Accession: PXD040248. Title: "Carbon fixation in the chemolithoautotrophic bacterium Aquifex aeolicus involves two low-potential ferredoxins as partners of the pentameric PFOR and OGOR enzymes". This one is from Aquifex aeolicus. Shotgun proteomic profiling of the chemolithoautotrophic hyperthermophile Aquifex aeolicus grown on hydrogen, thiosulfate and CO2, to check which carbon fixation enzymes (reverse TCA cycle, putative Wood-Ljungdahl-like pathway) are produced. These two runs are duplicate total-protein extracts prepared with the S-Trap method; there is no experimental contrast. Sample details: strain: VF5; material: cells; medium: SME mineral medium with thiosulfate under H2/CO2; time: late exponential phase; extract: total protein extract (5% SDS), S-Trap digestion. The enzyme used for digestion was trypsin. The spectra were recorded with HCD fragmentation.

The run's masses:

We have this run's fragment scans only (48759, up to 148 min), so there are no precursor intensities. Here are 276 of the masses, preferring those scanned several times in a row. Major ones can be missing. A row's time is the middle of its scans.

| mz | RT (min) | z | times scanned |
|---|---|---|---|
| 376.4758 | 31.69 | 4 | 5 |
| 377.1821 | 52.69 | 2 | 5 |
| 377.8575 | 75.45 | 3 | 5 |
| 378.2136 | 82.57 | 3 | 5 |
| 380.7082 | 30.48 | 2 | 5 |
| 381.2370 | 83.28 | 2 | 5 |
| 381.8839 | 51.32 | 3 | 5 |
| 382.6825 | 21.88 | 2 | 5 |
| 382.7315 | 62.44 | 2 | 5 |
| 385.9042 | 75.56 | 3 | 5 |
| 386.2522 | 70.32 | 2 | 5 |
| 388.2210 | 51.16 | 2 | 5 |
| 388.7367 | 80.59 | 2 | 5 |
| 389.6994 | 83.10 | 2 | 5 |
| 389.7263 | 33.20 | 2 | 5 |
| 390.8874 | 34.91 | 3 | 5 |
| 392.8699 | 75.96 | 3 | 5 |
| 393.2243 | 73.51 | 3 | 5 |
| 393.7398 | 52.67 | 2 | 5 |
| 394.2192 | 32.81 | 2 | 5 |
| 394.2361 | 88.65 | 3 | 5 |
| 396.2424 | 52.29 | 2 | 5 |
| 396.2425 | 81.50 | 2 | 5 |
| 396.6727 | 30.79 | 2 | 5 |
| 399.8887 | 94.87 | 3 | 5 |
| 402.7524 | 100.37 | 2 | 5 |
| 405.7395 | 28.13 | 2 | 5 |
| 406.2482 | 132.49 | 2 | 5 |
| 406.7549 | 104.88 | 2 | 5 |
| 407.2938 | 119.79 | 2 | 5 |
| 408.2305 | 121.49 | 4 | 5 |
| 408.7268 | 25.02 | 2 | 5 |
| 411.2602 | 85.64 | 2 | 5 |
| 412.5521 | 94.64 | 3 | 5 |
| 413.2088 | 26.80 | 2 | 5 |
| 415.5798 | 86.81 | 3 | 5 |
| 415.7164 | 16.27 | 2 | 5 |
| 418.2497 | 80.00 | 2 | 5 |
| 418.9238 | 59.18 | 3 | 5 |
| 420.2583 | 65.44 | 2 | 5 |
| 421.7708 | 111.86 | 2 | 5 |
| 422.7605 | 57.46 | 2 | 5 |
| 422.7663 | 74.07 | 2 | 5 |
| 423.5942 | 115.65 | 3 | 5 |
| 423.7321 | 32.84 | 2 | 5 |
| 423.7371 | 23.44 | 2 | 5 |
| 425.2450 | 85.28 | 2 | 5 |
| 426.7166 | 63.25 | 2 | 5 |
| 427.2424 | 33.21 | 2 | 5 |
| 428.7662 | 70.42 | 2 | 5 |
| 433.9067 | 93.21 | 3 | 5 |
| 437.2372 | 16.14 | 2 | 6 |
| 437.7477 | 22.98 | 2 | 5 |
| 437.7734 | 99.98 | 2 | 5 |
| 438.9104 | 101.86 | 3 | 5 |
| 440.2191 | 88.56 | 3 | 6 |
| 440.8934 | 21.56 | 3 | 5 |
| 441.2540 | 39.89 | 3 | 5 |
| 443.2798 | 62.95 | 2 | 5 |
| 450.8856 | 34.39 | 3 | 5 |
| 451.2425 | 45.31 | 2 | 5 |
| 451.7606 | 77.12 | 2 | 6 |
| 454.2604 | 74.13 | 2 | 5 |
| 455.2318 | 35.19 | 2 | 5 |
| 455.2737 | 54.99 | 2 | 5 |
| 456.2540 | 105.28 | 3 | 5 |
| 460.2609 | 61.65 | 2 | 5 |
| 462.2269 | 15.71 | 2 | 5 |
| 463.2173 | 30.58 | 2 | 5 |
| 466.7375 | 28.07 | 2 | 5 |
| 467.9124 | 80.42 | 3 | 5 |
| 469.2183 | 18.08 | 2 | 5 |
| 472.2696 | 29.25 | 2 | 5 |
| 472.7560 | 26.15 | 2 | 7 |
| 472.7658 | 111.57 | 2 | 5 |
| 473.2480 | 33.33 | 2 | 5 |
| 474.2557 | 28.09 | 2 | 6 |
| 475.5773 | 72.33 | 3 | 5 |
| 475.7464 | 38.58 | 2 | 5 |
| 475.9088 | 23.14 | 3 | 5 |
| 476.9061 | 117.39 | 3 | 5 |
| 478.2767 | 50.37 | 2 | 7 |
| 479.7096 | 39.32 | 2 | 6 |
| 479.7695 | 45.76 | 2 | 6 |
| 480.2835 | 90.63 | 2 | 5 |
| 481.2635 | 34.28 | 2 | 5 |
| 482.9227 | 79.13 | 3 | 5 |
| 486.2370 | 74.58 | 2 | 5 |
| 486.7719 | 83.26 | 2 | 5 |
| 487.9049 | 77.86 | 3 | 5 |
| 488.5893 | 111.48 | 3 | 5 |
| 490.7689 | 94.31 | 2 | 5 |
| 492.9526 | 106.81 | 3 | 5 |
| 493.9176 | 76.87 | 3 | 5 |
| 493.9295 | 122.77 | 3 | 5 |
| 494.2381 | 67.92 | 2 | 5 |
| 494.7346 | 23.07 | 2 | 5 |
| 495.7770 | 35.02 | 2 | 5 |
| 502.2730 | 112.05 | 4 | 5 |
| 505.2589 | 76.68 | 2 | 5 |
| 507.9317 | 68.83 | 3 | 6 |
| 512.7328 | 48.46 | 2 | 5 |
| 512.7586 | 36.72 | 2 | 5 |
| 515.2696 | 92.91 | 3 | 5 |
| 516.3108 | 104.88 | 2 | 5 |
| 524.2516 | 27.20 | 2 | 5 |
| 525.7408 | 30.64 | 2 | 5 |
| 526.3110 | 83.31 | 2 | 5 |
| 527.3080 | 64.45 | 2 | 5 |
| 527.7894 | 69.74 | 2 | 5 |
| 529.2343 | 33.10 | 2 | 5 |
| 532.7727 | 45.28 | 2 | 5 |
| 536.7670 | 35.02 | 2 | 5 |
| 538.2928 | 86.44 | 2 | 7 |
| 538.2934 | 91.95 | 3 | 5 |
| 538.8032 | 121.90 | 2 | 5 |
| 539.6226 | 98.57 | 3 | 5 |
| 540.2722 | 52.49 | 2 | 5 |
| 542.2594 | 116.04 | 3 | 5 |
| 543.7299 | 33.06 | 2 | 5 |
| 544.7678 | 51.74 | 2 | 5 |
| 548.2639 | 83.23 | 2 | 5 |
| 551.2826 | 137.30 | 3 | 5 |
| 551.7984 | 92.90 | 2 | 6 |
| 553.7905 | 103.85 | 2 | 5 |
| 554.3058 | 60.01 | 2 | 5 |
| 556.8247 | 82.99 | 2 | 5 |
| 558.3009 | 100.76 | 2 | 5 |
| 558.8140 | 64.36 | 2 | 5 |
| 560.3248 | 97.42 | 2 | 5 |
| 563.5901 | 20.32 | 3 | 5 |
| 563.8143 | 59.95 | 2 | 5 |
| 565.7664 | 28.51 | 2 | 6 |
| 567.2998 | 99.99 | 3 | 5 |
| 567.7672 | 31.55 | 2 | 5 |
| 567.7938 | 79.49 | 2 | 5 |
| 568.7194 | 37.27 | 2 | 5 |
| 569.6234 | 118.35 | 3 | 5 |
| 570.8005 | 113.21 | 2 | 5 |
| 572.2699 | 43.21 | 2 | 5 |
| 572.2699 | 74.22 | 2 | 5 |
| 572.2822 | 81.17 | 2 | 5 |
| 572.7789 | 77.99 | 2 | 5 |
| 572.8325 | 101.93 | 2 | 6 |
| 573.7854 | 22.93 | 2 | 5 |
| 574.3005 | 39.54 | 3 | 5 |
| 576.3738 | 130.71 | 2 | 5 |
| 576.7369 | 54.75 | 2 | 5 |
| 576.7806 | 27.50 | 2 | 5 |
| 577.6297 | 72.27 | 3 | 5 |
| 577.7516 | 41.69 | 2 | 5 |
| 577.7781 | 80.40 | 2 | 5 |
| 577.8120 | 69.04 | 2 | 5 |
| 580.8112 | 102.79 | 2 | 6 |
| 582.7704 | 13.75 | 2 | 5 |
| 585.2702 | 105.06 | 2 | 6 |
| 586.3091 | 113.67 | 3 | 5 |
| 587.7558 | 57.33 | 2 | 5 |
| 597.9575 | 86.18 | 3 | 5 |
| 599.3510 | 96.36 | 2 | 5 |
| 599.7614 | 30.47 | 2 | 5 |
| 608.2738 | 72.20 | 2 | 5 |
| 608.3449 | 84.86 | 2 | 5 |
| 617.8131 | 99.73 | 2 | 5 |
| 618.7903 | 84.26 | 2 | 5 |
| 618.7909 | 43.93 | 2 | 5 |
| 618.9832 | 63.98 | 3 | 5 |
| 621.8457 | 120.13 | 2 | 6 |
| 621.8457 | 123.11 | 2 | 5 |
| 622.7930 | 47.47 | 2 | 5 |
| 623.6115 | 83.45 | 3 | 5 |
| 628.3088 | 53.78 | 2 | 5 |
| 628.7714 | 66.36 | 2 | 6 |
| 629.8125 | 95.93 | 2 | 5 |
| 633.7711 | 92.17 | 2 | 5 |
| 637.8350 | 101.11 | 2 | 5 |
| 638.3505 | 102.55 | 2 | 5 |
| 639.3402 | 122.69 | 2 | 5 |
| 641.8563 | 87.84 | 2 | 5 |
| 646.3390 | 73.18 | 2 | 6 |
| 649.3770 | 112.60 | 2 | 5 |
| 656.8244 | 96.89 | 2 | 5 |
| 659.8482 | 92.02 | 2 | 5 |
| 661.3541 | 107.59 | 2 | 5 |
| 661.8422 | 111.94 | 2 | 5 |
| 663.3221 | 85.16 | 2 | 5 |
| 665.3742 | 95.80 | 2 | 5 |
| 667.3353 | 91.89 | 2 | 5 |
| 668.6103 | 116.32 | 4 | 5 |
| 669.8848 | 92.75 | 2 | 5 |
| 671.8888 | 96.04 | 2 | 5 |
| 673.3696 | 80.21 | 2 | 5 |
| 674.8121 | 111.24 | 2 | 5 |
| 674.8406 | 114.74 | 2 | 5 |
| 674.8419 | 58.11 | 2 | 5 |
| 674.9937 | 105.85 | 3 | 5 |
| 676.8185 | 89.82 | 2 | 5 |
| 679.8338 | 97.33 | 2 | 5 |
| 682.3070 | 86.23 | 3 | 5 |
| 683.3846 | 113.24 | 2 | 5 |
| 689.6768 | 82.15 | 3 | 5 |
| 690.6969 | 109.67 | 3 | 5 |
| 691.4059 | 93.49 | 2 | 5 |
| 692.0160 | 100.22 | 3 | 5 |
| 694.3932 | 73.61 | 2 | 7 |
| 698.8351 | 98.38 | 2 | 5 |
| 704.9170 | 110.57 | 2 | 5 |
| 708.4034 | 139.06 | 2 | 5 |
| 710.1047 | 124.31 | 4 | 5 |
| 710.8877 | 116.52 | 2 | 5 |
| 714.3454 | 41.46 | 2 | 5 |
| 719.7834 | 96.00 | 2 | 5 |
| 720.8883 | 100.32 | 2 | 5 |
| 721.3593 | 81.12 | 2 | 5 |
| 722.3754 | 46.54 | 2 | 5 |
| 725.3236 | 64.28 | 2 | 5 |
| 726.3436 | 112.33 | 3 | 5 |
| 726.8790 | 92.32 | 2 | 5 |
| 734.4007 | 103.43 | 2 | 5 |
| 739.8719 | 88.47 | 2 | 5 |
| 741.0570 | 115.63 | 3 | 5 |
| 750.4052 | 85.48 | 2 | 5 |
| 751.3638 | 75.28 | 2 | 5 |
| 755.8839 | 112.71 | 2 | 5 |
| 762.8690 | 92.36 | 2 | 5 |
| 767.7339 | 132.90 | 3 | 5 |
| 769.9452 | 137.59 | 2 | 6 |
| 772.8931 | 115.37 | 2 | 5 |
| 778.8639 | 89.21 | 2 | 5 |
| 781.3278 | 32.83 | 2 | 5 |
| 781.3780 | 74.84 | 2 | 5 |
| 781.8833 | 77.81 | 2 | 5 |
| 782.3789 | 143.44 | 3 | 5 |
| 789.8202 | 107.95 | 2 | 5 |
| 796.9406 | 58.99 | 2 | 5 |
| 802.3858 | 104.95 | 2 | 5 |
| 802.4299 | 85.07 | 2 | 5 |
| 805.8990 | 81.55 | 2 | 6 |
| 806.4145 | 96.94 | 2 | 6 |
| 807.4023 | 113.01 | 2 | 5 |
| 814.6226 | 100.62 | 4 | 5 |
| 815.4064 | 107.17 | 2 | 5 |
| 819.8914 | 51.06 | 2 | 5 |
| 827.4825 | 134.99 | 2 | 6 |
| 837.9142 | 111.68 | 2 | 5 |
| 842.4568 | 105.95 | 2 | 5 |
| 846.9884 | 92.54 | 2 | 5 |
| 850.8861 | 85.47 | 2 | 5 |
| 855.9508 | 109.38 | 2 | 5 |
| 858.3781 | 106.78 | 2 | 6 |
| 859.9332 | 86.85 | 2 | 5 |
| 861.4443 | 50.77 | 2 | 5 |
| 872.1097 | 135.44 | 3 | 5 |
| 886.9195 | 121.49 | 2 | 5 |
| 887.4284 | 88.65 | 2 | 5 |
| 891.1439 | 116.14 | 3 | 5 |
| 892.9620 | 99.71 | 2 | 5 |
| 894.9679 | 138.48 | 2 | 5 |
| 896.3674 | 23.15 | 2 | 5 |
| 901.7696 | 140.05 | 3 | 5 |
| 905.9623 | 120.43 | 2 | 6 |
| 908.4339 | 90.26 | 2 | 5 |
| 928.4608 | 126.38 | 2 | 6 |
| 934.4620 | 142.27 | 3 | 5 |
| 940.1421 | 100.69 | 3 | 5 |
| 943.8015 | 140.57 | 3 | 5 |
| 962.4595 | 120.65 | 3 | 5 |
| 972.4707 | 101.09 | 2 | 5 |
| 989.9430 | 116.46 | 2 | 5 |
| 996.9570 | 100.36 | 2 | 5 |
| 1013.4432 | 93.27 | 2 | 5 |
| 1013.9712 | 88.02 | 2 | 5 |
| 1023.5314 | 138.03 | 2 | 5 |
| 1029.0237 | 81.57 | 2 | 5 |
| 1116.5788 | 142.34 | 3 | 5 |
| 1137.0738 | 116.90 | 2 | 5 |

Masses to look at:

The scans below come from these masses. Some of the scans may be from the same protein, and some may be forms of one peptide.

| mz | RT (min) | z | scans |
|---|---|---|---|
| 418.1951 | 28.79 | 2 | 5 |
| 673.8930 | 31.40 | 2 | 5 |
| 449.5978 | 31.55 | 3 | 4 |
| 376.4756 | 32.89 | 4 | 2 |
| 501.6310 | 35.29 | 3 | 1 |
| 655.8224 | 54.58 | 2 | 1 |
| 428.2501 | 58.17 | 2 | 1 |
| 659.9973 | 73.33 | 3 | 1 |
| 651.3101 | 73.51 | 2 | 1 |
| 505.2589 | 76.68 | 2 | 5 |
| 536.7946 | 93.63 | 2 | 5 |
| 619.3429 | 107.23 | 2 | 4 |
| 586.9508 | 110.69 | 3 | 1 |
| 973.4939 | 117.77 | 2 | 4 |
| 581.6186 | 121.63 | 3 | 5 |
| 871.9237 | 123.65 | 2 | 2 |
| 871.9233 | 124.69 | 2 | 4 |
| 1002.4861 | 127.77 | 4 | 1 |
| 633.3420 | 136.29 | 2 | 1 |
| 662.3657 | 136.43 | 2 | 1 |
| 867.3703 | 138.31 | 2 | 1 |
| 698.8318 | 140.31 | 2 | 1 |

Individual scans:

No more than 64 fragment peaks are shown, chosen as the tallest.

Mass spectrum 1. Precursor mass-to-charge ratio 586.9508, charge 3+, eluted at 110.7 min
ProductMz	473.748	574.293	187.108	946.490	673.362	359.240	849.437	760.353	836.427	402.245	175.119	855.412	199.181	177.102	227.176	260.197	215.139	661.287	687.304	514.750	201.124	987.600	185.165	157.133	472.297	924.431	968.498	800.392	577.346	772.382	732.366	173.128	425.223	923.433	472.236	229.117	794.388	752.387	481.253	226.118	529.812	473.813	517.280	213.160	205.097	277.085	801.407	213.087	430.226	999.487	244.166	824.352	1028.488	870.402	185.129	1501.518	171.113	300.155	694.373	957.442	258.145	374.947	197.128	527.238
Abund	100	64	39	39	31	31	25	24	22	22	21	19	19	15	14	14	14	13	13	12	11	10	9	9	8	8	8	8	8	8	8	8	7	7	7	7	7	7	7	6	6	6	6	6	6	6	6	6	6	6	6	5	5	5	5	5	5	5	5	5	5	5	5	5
Proposed sequence: M(ox)EEVGVVYYVGDGVAR
Confidence in the match: 0.99
Source protein: ATP synthase subunit alpha (atpA, O66907)
Peak annotations:
y1 175.119
y4 402.245
y6 574.293
y7 673.362
y8 836.427
y9 999.487
b2 277.085
b6 661.287
b7 760.353
b2-64 213.087

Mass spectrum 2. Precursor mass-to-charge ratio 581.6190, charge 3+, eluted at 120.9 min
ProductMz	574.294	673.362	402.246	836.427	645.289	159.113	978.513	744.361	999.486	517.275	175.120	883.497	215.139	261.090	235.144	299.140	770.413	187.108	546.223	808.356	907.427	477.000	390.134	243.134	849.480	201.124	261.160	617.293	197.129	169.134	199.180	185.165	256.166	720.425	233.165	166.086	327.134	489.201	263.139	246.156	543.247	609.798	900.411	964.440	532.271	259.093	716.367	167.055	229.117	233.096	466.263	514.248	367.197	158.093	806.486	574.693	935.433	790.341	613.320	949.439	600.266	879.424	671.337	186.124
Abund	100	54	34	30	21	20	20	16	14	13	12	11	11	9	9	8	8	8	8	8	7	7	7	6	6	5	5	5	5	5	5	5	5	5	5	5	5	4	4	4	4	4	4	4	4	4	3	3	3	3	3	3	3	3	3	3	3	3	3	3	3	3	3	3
Against scan 1, this peptide measures about 16.00 Da lighter. The peaks in common include that scan's y1, y4, y6, y7, y8 and y9. Shifted by that mass: scan 1's b2 to 261.090, b6 to 645.289, b7 to 744.361.
Proposed sequence: MEEVGVVYYVGDGVAR
Confidence in the match: 0.99
Source protein: ATP synthase subunit alpha (atpA, O66907)
Peak annotations:
y1 175.120
y2 246.156
y4 402.246
y5 517.275
y6 574.294
y7 673.362
y8 836.427
y9 999.486
b2 261.090
b3 390.134
b4 489.201
b5 546.223
b6 645.289
b7 744.361
b8 907.427
y1-17 158.093
a2 233.096
a6 617.293
a7 716.367
a8 879.424
internal-EV-28 201.124
internal-EV 229.117
internal-VY-28 235.144
internal-VGV 256.166
internal-EE 259.093
internal-VY 263.139
internal-YY-28 299.140
internal-YY 327.134

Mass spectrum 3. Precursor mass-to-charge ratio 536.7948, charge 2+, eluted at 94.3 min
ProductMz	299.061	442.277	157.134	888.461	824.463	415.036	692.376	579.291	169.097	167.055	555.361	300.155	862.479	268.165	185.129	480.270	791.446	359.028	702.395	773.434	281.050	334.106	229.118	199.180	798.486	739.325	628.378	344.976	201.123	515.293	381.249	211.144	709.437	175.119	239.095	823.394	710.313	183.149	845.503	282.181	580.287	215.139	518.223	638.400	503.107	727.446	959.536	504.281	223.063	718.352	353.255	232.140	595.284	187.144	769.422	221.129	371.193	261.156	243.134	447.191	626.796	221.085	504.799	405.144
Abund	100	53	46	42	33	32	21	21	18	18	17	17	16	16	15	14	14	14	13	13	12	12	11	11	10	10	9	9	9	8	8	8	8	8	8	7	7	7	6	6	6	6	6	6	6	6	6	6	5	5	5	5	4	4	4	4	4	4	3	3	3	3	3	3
Proposed sequence: AIDAM(ox)IPIGR
Confidence in the match: 0.99
Source protein: ATP synthase subunit alpha (atpA, O66907)
Peak annotations:
y1 175.119
y2 232.140
y4 442.277
y5 555.361
y6 702.395
y7 773.434
y8 888.461
b2 185.129
b3 300.155
b4 371.193
b5 518.223
y6-64 638.400
y7-64 709.437
y8-64 824.463
a2 157.134
precursor-64^2 504.799
internal-PIG 268.165
internal-DAM(ox) 334.106
internal-IPIG 381.249
internal-IDAM(ox) 447.191

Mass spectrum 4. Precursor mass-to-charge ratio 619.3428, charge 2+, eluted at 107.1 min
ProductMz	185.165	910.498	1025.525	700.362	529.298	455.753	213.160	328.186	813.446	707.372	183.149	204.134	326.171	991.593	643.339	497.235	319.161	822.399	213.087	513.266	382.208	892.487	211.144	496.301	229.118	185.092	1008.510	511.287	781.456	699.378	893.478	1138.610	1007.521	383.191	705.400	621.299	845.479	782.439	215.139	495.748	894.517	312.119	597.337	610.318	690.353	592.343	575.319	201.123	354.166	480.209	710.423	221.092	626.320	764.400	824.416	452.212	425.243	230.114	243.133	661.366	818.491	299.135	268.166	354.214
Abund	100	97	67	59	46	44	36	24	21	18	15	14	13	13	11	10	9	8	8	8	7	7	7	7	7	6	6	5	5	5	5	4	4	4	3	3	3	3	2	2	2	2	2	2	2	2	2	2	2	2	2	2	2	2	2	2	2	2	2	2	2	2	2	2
Proposed sequence: VIDPLGNPLDGK
Confidence in the match: 0.99
Source protein: ATP synthase subunit alpha (atpA, O66907)
Peak annotations:
y2 204.134
y3 319.161
y5 529.298
y6 643.339
y7 700.362
y8 813.446
y9 910.498
y9^2 455.753
y10 1025.525
y10^2 513.266
y11 1138.610
b2 213.160
b3 328.186
b4 425.243
y5-18 511.287
y6-17 626.320
y9-18 892.487
y9-17 893.478
y10-18 1007.521
a2 185.165
internal-PL-28 183.149
internal-DP-28 185.092
internal-ID-28 201.123
internal-PL 211.144
internal-DP 213.087
internal-ID 229.118
internal-PLG 268.166
internal-IDP 326.171
internal-PLGN 382.208
internal-DPLG 383.191
internal-PLGNPL 592.343

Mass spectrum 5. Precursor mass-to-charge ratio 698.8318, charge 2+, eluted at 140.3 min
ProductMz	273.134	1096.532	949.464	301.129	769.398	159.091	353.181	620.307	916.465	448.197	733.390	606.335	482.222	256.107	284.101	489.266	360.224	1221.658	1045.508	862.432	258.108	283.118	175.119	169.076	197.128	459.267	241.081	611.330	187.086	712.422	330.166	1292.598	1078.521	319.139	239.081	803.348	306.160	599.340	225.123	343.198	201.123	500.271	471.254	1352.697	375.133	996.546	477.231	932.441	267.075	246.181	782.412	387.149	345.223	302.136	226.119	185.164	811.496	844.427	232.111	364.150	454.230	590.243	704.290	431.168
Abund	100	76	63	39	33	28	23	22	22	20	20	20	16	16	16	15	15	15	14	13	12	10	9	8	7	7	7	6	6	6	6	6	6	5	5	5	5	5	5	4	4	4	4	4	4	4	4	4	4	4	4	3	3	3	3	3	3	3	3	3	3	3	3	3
Proposed sequence: NWFSELMENVK
Confidence in the match: 0.99
Source protein: Hydrogenase large subunit (mbhL2, O67092)
Peak annotations:
y2 246.181
y3 360.224
y4 489.266
y5 620.307
y6 733.390
y7 862.432
y8 949.464
y9 1096.532
b2 301.129
b3 448.197
y3-17 343.198
y4-18 471.254
y7-18 844.427
y8-17 932.441
y9-18 1078.521
b2-18 283.118
b2-17 284.101
b3-17 431.168
a2 273.134
internal-SEL 330.166
internal-FSE 364.150
internal-MEN 375.133
internal-FSEL 477.231
imm(W) 159.091

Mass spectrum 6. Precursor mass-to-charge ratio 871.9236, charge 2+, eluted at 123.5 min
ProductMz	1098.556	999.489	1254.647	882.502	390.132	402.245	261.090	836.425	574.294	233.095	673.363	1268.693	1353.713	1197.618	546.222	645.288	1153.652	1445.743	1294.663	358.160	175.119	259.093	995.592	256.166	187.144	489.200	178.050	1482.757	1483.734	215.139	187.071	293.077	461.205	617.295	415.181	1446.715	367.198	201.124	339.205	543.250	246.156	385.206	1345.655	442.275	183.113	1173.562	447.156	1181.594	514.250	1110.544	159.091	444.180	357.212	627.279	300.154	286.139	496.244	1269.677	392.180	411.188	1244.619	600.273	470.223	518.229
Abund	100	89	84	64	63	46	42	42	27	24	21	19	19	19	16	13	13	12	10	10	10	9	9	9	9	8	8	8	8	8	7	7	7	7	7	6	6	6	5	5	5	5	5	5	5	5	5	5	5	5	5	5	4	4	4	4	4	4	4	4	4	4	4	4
Same neutral mass as scan 2, in a different charge state, but 3 min later. Recurring here: that scan's b6, y1, y2, y4, y6, y7, y8 and y9.
Proposed sequence: MEEVGVVYYVGDGVAR
Confidence in the match: 0.99
Source protein: ATP synthase subunit alpha (atpA, O66907)
Peak annotations:
y1 175.119
y2 246.156
y4 402.245
y6 574.294
y7 673.363
y8 836.425
y9 999.489
y10 1098.556
y11 1197.618
y12 1254.647
y13 1353.713
y14 1482.757
b2 261.090
b3 390.132
b4 489.200
b5 546.222
b6 645.288
b6-18 627.279
a2 233.095
a4 461.205
a5 518.229
a6 617.295
internal-VGV 256.166
internal-EE 259.093
internal-EVG 286.139
internal-EEV 358.160
internal-EVGV 385.206
internal-EEVG 415.181

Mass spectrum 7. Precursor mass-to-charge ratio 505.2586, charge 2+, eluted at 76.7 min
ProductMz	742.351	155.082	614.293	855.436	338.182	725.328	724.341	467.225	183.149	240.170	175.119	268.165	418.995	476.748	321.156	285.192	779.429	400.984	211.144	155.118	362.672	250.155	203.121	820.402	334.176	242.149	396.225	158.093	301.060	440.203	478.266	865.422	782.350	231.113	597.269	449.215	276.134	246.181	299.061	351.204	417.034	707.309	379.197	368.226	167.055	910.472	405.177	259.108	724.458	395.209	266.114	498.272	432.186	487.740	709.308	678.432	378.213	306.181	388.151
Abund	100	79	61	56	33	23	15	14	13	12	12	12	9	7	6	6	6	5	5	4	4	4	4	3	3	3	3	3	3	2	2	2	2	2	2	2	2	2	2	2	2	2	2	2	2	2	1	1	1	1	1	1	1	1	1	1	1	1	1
Proposed sequence: GPIQFEYR
Confidence in the match: 0.99
Source protein: ATP synthase subunit alpha (atpA, O66907)
Peak annotations:
y1 175.119
y2 338.182
y3 467.225
y4 614.293
y5 742.351
y6 855.436
y7^2 476.748
b2 155.082
b3 268.165
b4 396.225
y1-17 158.093
y2-17 321.156
y3-18 449.215
y4-17 597.269
y5-18 724.341
y5-17 725.328
y5-18^2 362.672
b3-18 250.155
b4-18 378.213
b4-17 379.197
a3 240.170
a4 368.226
internal-PI-28 183.149
internal-PI 211.144
internal-IQ 242.149
internal-QF 276.134
internal-QFE 405.177

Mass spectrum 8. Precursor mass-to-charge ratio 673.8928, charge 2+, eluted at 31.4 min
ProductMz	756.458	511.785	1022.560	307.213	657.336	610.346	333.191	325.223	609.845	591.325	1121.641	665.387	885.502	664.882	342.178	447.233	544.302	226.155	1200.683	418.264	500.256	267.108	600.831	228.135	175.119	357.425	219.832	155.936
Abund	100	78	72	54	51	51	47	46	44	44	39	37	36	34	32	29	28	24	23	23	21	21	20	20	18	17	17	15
Proposed sequence: KPVHEPLQTGIK
Confidence in the match: 0.99
Source protein: ATP synthase subunit alpha (atpA, O66907)
Peak annotations:
y4 418.264
y7 756.458
y8 885.502
y9 1022.560
y9^2 511.785
y10 1121.641
y11^2 609.845
b2 226.155
b3 325.223
b5 591.325
b10^2 544.302
b11 1200.683
b11^2 600.831
b3-18 307.213
precursor-18^2 664.882
precursor-17^2 665.387
internal-HE 267.108
y11^2 M+1 610.346

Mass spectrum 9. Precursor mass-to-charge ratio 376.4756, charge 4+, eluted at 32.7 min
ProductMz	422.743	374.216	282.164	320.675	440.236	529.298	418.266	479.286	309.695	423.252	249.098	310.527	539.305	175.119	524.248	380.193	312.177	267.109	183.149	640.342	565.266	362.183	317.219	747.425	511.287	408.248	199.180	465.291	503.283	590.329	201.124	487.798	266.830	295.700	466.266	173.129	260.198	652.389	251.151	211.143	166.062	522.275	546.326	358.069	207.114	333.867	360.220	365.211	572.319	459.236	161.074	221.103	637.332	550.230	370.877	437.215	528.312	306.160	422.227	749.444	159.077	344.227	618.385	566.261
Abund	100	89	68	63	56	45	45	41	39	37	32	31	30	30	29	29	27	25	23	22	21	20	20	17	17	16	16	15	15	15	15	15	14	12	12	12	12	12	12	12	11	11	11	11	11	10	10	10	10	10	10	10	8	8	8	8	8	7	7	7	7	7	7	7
Proposed sequence: RKPVHEPLQTGIK
Confidence in the match: 0.99
Source protein: ATP synthase subunit alpha (atpA, O66907)
Peak annotations:
y2 260.198
y3 317.219
y4 418.266
y5 546.326
b5 618.385
b5^2 309.695
b6 747.425
b6^2 374.216
b7^2 422.743
b7^3 282.164
b8^2 479.286
y4-17^2 201.124
y5-18 528.312
y5-17 529.298
b6-18^2 365.211

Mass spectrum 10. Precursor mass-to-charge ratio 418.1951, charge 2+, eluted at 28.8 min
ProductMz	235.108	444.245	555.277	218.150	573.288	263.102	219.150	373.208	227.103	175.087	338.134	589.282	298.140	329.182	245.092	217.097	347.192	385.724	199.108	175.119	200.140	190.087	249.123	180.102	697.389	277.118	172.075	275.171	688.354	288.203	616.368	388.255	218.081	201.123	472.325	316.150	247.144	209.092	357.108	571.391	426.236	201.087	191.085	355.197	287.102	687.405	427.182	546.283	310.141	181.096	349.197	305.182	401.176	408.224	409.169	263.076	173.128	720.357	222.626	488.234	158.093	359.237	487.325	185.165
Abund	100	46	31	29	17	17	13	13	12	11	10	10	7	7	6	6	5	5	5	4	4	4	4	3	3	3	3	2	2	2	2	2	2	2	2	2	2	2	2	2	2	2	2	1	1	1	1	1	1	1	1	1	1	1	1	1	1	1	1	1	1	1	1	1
Proposed sequence: DFEPEAK
Confidence in the match: 0.99
Source protein: ATP synthase subunit alpha (atpA, O66907)
Peak annotations:
y2 218.150
y3 347.192
y4 444.245
y4^2 222.626
y5 573.288
y6 720.357
b2 263.102
y2-18 200.140
y2-17 201.123
y3-18 329.182
y4-18 426.236
y5-18 555.277
b2-18 245.092
a2 235.108
internal-EP-28 199.108
internal-EA 201.087
internal-EP-18 209.092
internal-EP 227.103
internal-FE-28 249.123
internal-FE 277.118
internal-PEA 298.140
internal-EPEA 427.182

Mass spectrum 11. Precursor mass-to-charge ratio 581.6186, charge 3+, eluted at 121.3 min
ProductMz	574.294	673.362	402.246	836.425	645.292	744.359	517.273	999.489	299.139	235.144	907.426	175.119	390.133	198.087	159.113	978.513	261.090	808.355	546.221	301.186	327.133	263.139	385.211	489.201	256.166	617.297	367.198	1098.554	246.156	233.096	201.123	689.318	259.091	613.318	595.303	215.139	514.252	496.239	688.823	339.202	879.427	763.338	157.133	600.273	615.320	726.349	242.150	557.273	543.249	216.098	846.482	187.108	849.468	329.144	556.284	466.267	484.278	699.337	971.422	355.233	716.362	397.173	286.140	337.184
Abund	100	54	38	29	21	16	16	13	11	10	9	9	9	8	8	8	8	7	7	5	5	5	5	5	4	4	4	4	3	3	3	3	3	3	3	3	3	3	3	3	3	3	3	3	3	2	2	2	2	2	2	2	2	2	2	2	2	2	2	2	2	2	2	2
Same precursor as scan 2 and at about the same time. The peaks in common include that scan's y1, y2, y4, y5, y6, y7, y8 and y9.
Proposed sequence: MEEVGVVYYVGDGVAR
Confidence in the match: 0.99
Source protein: ATP synthase subunit alpha (atpA, O66907)
Peak annotations:
y1 175.119
y2 246.156
y4 402.246
y5 517.273
y6 574.294
y7 673.362
y7^2 337.184
y8 836.425
y9 999.489
y10 1098.554
b2 261.090
b3 390.133
b4 489.201
b5 546.221
b6 645.292
b7 744.359
b8 907.426
y6-18 556.284
y6-17 557.273
b7-18 726.349
a2 233.096
a6 617.297
a7 716.362
a8 879.427
internal-VY-28 235.144
internal-VGV 256.166
internal-EE 259.091
internal-VY 263.139
internal-EVG 286.140
internal-YY-28 299.139
internal-YY 327.133
internal-VGDG 329.144
internal-VGVV 355.233
internal-EVGV 385.211

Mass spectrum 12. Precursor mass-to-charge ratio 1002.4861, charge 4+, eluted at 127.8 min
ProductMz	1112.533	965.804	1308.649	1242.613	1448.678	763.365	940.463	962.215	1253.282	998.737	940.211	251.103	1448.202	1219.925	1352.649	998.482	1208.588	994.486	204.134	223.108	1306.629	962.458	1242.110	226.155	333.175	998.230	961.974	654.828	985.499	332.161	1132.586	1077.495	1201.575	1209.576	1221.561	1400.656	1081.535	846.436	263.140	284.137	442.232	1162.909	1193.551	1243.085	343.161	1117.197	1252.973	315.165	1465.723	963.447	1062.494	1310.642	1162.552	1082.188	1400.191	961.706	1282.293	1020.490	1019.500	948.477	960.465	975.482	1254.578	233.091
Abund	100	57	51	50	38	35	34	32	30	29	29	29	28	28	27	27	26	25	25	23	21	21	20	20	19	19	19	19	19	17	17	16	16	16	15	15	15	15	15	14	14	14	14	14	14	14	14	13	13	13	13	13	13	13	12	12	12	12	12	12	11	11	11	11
Proposed sequence: YSVGDDKPLHPWEGETNLNYTGPKPPYEYLNVEGK
Confidence in the match: 0.90
Source protein: Hydrogenase large subunit (mbhL2, O67092)
Peak annotations:
y2 204.134
y3 333.175
y11 1308.649
y11^2 654.828
y15^2 846.436
y22^2 1242.110
y23^2 1306.629
y25^2 1448.202
y25^3 965.804
y28^3 1081.535
y30^3 1162.552
y32^3 1219.925
b2 251.103
b9 975.482
b10 1112.533
b11 1209.576
b17^2 963.447
b27^3 1019.500
b28^3 1062.494
y3-18 315.165
b2-18 233.091
b3-18 332.161
a2 223.108
precursor-17^4 998.230
internal-KP 226.155
internal-PW 284.137
internal-NVE 343.161
internal-PPYEYL 763.365
precursor-17^4 M+1 998.482
precursor-17^4 M+2 998.737
y22^2 M+1 1242.613

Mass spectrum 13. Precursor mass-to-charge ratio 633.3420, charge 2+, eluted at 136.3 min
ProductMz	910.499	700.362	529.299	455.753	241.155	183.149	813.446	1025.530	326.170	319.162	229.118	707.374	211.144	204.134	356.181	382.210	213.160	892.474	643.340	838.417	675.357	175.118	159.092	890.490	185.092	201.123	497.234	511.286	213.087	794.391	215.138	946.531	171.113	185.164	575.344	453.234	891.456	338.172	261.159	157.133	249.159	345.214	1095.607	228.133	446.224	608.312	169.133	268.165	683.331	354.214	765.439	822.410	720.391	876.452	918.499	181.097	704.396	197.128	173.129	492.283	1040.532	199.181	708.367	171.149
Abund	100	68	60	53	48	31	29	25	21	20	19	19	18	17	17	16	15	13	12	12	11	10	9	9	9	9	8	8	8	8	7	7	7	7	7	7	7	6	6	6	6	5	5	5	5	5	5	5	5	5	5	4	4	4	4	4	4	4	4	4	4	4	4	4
Against scan 4, the neutral mass is about 28.00 Da heavier. Recurring here: scan 4's y3, y5, y6, y7, y8, y9, y9^2 and y10. Shifted by that mass: scan 4's b2 to 241.155, b3 to 356.181, b4 to 453.234.
Proposed sequence: (fo)-VIDPLGNPLDGK
Confidence in the match: 0.80
Source protein: ATP synthase subunit alpha (atpA, O66907), if the peptide is right
Peak annotations:
y2 204.134
y3 319.162
y5 529.299
y6 643.340
y7 700.362
y8 813.446
y9 910.499
y9^2 455.753
y10 1025.530
b2 241.155
b3 356.181
b4 453.234
y5-18 511.286
y7-17 683.331
b3-18 338.172
a2 213.160
internal-LG 171.113
internal-PL-28 183.149
internal-DP-28 185.092
internal-ID-28 201.123
internal-PL 211.144
internal-DP 213.087
internal-ID 229.118
internal-PLG 268.165
internal-IDP 326.170
internal-PLGN 382.210

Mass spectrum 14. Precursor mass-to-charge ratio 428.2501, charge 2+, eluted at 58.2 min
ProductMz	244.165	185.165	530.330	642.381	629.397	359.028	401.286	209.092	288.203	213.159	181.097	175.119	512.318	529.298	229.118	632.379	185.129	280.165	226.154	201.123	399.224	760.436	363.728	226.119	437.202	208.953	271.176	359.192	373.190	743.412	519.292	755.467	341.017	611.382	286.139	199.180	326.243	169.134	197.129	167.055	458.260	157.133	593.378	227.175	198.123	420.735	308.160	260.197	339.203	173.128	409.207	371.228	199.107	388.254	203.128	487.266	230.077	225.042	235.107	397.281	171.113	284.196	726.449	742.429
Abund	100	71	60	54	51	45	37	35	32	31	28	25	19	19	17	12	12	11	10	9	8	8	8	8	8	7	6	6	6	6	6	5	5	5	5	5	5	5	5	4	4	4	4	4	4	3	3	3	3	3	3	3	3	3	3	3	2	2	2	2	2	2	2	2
Proposed sequence: EPVEILR
Confidence in the match: 0.99
Source protein: Hydrogenase large subunit (mbhL2, O67092)
Peak annotations:
y1 175.119
y2 288.203
y3 401.286
y4 530.330
y5 629.397
y6 726.449
y6^2 363.728
y2-17 271.176
y4-18 512.318
y5-18 611.382
b2-18 209.092
b3-18 308.160
b4-18 437.202
a2 199.107
Looks chimeric with: VIIAVDPK [z=2] - b2 213.159, y2 244.165, b3 326.243, y3 359.192, b4 397.281, y4 458.260, y5 529.298, y6 642.381, y7 755.467

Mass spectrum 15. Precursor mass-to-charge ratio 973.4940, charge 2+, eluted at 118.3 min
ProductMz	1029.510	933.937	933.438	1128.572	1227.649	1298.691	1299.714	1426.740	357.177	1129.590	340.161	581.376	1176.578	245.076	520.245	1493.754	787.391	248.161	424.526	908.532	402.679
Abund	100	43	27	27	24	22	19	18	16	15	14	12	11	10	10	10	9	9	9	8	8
Proposed sequence: LENYQAVVPTTWNASPR
Confidence in the match: 0.90
Source protein: Hydrogenase large subunit (mbhL2, O67092)
Peak annotations:
y9 1029.510
y10 1128.572
y11 1227.649
y12 1298.691
y13 1426.740
b3 357.177
b4 520.245

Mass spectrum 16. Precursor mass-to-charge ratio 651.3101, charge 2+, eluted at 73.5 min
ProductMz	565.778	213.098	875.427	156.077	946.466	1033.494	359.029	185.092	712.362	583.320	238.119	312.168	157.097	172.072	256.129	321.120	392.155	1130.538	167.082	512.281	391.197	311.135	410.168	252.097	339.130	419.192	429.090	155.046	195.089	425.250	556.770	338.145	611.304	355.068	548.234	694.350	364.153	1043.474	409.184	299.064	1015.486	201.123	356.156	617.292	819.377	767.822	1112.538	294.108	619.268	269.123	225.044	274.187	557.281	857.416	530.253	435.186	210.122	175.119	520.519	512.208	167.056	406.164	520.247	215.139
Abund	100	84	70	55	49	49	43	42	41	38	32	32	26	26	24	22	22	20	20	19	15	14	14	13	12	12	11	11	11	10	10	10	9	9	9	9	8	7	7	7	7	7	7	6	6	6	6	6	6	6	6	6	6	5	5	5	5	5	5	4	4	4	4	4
Proposed sequence: GNPSAYEASLVGH
Confidence in the match: 0.99
Source protein: Hydrogenase large subunit (mbhL2, O67092)
Peak annotations:
y1 156.077
y2 213.098
y3 312.168
y4 425.250
y5 512.281
y6 583.320
y7 712.362
y8 875.427
y9 946.466
y10 1033.494
y11 1130.538
y11^2 565.778
b2 172.072
b3 269.123
b4 356.156
y2-18 195.089
y7-18 694.350
y8-18 857.416
y10-18 1015.486
y11-18 1112.538
y11-18^2 556.770
b2-17 155.046
b3-17 252.097
b4-18 338.145
b4-17 339.130
b5-18 409.184
b5-17 410.168
internal-VG 157.097
internal-PS-18 167.082
internal-PS 185.092
internal-SL 201.123
internal-PSA-18 238.119
internal-PSA 256.129
internal-PSAY 419.192
internal-AYEA 435.186
internal-PSAYE 548.234
internal-PSAYEA 619.268

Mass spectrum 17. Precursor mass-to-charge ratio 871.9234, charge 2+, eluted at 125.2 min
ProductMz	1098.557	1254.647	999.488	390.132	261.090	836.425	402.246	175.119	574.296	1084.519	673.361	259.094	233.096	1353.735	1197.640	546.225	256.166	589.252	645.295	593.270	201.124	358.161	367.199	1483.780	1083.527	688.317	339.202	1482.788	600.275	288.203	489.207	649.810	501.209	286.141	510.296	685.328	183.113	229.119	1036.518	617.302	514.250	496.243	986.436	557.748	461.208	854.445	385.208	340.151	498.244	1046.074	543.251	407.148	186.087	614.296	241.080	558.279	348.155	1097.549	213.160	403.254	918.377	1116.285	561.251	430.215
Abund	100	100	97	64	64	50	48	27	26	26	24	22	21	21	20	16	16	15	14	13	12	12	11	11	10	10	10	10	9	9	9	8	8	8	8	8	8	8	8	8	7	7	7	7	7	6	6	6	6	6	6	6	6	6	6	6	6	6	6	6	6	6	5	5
The same precursor as scan 6, but 2 min later. The peaks in common include scan 6's y1, y4, y6, y7, y8, y9, y10 and y12.
Proposed sequence: MEEVGVVYYVGDGVAR
Confidence in the match: 0.99
Source protein: ATP synthase subunit alpha (atpA, O66907)
Peak annotations:
y1 175.119
y4 402.246
y6 574.296
y7 673.361
y8 836.425
y9 999.488
y10 1098.557
y12 1254.647
b2 261.090
b3 390.132
b4 489.207
b5 546.225
b6 645.295
a2 233.096
a4 461.208
internal-EV-28 201.124
internal-EV 229.119
internal-EE-18 241.080
internal-VGV 256.166
internal-EE 259.094
internal-EVG 286.141
internal-EEV-18 340.151
internal-EEV 358.161
internal-EVGV 385.208

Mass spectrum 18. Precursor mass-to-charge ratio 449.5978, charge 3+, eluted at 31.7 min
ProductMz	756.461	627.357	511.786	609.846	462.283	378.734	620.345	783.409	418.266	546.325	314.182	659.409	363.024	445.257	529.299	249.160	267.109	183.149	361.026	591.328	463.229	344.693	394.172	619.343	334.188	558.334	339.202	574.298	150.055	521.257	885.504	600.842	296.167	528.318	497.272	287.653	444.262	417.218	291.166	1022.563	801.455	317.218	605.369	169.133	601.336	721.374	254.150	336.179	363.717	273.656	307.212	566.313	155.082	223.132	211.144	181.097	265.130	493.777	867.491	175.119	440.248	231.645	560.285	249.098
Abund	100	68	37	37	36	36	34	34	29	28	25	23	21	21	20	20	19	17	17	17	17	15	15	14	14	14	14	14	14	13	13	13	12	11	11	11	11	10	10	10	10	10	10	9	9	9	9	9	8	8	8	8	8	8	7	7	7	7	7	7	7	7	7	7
The same neutral mass as scan 8, in a different charge state and at about the same time. Recurring here: scan 8's b5, b11^2, y4, y7, y8, y9, y9^2 and y11^2.
Proposed sequence: KPVHEPLQTGIK
Confidence in the match: 0.99
Source protein: ATP synthase subunit alpha (atpA, O66907)
Peak annotations:
y3 317.218
y4 418.266
y5 546.325
y6 659.409
y7 756.461
y7^2 378.734
y8 885.504
y9 1022.563
y9^2 511.786
y11^2 609.846
b4 462.283
b4^2 231.645
b5 591.328
b5^2 296.167
b6^2 344.693
b7 801.455
b11^2 600.842
y5-18 528.318
y5-17 529.299
y8-18 867.491
y11-17^2 601.336
b3-18 307.212
b4-17 445.257
b4-17^2 223.132
b5-17 574.298
b5-17^2 287.653
b6-17^2 336.179
internal-PL-28 183.149
internal-PL 211.144
internal-HE-18 249.098
internal-HE 267.109
internal-PVH 334.188
internal-PLQ 339.202
internal-PLQT 440.248
internal-PVHE 463.229
internal-PLQTG 497.272
internal-PVHEP 560.285

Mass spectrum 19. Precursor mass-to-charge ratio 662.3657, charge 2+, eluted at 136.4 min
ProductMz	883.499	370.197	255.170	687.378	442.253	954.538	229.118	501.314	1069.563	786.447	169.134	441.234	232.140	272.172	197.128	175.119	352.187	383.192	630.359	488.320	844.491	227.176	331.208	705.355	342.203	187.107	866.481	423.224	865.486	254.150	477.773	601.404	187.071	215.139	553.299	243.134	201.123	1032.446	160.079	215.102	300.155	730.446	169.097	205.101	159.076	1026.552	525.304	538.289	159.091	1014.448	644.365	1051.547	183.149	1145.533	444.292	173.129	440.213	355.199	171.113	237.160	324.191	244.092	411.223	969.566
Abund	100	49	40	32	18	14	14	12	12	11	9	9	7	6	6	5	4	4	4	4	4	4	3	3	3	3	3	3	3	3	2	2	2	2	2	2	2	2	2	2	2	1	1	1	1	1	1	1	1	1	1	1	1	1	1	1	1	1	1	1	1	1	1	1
Proposed sequence: (fo)-ILDAPVGEGLVGR
Confidence in the match: 0.60
Source protein: ATP synthase subunit alpha (atpA, O66907), if the peptide is right
Peak annotations:
y1 175.119
y2 232.140
y3 331.208
y4 444.292
y5 501.314
y6 630.359
y7 687.378
y8 786.447
y9 883.499
y9^2 442.253
y10 954.538
y10^2 477.773
y11 1069.563
b2 255.170
b3 370.197
b4 441.234
b5 538.289
y9-18 865.486
y9-17 866.481
y11-18 1051.547
b2-18 237.160
b3-18 352.187
b4-18 423.224
a2 227.176
a3 342.203
internal-DA-28 159.076
internal-AP 169.097
internal-PV-28 169.134
internal-GL 171.113
internal-DA 187.071
internal-PV 197.128
internal-LD-28 201.123
internal-LD 229.118
internal-GEG 244.092
internal-PVG 254.150
internal-LDA 300.155
internal-DAPV 383.192
internal-PVGEG 440.213
internal-PVGEGL 553.299

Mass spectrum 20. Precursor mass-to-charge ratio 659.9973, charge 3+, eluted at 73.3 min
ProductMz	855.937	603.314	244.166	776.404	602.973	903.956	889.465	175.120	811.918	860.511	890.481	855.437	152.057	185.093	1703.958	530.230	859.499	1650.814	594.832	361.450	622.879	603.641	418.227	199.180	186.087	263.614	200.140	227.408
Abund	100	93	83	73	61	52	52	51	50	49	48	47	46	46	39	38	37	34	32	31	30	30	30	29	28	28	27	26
Proposed sequence: GNPSAYEASLVGHSLHNPK
Confidence in the match: 0.90
Source protein: Hydrogenase large subunit (mbhL2, O67092)
Peak annotations:
y2 244.166
y8 889.465
y11^2 594.832
y14^2 776.404
y15^2 811.918
y16^2 855.437
y17^2 903.956
y17^3 602.973

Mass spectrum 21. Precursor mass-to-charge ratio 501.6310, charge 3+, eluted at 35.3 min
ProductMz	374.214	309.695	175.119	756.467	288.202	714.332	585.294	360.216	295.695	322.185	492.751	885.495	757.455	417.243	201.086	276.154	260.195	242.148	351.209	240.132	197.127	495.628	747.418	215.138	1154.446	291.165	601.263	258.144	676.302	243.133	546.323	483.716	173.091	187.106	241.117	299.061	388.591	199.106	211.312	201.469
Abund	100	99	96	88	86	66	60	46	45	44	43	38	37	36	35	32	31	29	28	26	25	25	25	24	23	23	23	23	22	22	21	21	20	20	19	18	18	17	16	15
Same neutral mass as scan 9, at another charge, but 3 min later. Shared peaks include scan 9's b5^2, b6, b6^2, y2 and y5.
Proposed sequence: RKPVHEPLQTGIK
Confidence in the match: 0.90
Source protein: ATP synthase subunit alpha (atpA, O66907)
Peak annotations:
y2 260.195
y5 546.323
y7 756.467
y8 885.495
b5^2 309.695
b6 747.418
b6^2 374.214
precursor-18^3 495.628

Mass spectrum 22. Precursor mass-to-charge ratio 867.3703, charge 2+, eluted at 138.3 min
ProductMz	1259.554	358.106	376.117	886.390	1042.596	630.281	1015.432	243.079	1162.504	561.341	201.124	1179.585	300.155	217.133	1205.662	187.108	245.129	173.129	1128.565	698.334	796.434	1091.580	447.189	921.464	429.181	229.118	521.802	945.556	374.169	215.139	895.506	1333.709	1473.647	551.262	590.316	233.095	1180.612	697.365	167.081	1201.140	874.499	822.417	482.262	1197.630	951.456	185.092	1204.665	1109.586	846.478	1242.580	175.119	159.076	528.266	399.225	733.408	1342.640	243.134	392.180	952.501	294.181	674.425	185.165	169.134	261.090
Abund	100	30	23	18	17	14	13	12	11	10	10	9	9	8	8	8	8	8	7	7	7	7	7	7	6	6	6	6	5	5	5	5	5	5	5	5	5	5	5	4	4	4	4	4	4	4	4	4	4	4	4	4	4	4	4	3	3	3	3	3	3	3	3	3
Proposed sequence: EMDVPFEGMFSTMGR
Confidence in the match: 0.99
Source protein: Hydrogenase large subunit (mbhL2, O67092)
Peak annotations:
y1 175.119
y5 551.262
y6 698.334
y8 886.390
y9 1015.432
y10 1162.504
y11 1259.554
y11^2 630.281
y13 1473.647
b2 261.090
b3 376.117
b2-18 243.079
b3-18 358.106
a2 233.095
internal-PF-28 217.133
internal-PF 245.129
internal-PFE 374.169

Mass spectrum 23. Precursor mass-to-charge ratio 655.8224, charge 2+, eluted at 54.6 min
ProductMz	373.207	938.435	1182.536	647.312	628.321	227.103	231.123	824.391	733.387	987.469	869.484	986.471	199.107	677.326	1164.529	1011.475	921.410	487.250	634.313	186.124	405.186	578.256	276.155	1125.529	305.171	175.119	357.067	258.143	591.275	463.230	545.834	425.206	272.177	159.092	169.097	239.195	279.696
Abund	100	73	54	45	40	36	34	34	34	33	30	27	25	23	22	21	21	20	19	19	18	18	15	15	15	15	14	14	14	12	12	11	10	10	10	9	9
Proposed sequence: KGNYDVFNPEK
Confidence in the match: 0.99
Source protein: Hydrogenase large subunit (mbhL2, O67092)
Peak annotations:
y2 276.155
y3 373.207
y4 487.250
y5 634.313
y6 733.387
y8 1011.475
y9 1125.529
y10 1182.536
b2 186.124
b4 463.230
b5 578.256
b6 677.326
b7 824.391
b8 938.435
b10 1164.529
y2-18 258.143
b2-17 169.097
b8-17 921.410
precursor-17^2 647.312
internal-PE-28 199.107
internal-PE 227.103

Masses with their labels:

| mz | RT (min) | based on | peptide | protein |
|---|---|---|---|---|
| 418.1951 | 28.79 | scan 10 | DFEPEAK | atpA |
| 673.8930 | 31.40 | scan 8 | KPVHEPLQTGIK | atpA |
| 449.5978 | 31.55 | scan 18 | KPVHEPLQTGIK | atpA |
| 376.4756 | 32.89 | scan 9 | RKPVHEPLQTGIK | atpA |
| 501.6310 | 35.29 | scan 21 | RKPVHEPLQTGIK | atpA |
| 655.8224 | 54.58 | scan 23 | KGNYDVFNPEK | mbhL2 |
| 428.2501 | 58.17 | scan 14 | EPVEILR | mbhL2 |
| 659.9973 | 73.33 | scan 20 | GNPSAYEASLVGHSLHNPK | mbhL2 |
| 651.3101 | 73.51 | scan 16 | GNPSAYEASLVGH | mbhL2 |
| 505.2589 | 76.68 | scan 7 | GPIQFEYR | atpA |
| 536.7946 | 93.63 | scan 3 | AIDAM(ox)IPIGR | atpA |
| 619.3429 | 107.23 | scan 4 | VIDPLGNPLDGK | atpA |
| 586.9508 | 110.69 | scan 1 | M(ox)EEVGVVYYVGDGVAR | atpA |
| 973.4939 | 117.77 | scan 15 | LENYQAVVPTTWNASPR | mbhL2 |
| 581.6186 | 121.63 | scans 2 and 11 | MEEVGVVYYVGDGVAR | atpA |
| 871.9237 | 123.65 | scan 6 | MEEVGVVYYVGDGVAR | atpA |
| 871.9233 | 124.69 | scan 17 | MEEVGVVYYVGDGVAR | atpA |
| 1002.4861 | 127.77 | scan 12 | YSVGDDKPLHPWEGETNLNYTGPKPPYEYLNVEGK | mbhL2 |
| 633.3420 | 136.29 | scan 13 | (fo)-VIDPLGNPLDGK (uncertain) | atpA, if the peptide is right |
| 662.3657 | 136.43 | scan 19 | (fo)-ILDAPVGEGLVGR (uncertain) | atpA, if the peptide is right |
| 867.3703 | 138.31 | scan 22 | EMDVPFEGMFSTMGR | mbhL2 |
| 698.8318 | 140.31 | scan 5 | NWFSELMENVK | mbhL2 |

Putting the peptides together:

- Scans 1, 2, 3, 4, 6, 7, 8, 9, 10, 11, 17, 18 and 21: 7 peptides of ATP synthase subunit alpha (atpA, O66907). These scans cover residues 19-41, 108-127 and 140-162 of its 503 residues. Scans 13 and 19 may belong here too.
- Scans 5, 12, 14, 15, 16, 20, 22 and 23: 8 peptides of Hydrogenase large subunit (mbhL2, O67092). These scans cover residues 330-364, 407-421, 438-459, 493-509 and 513-538 of its 564 residues.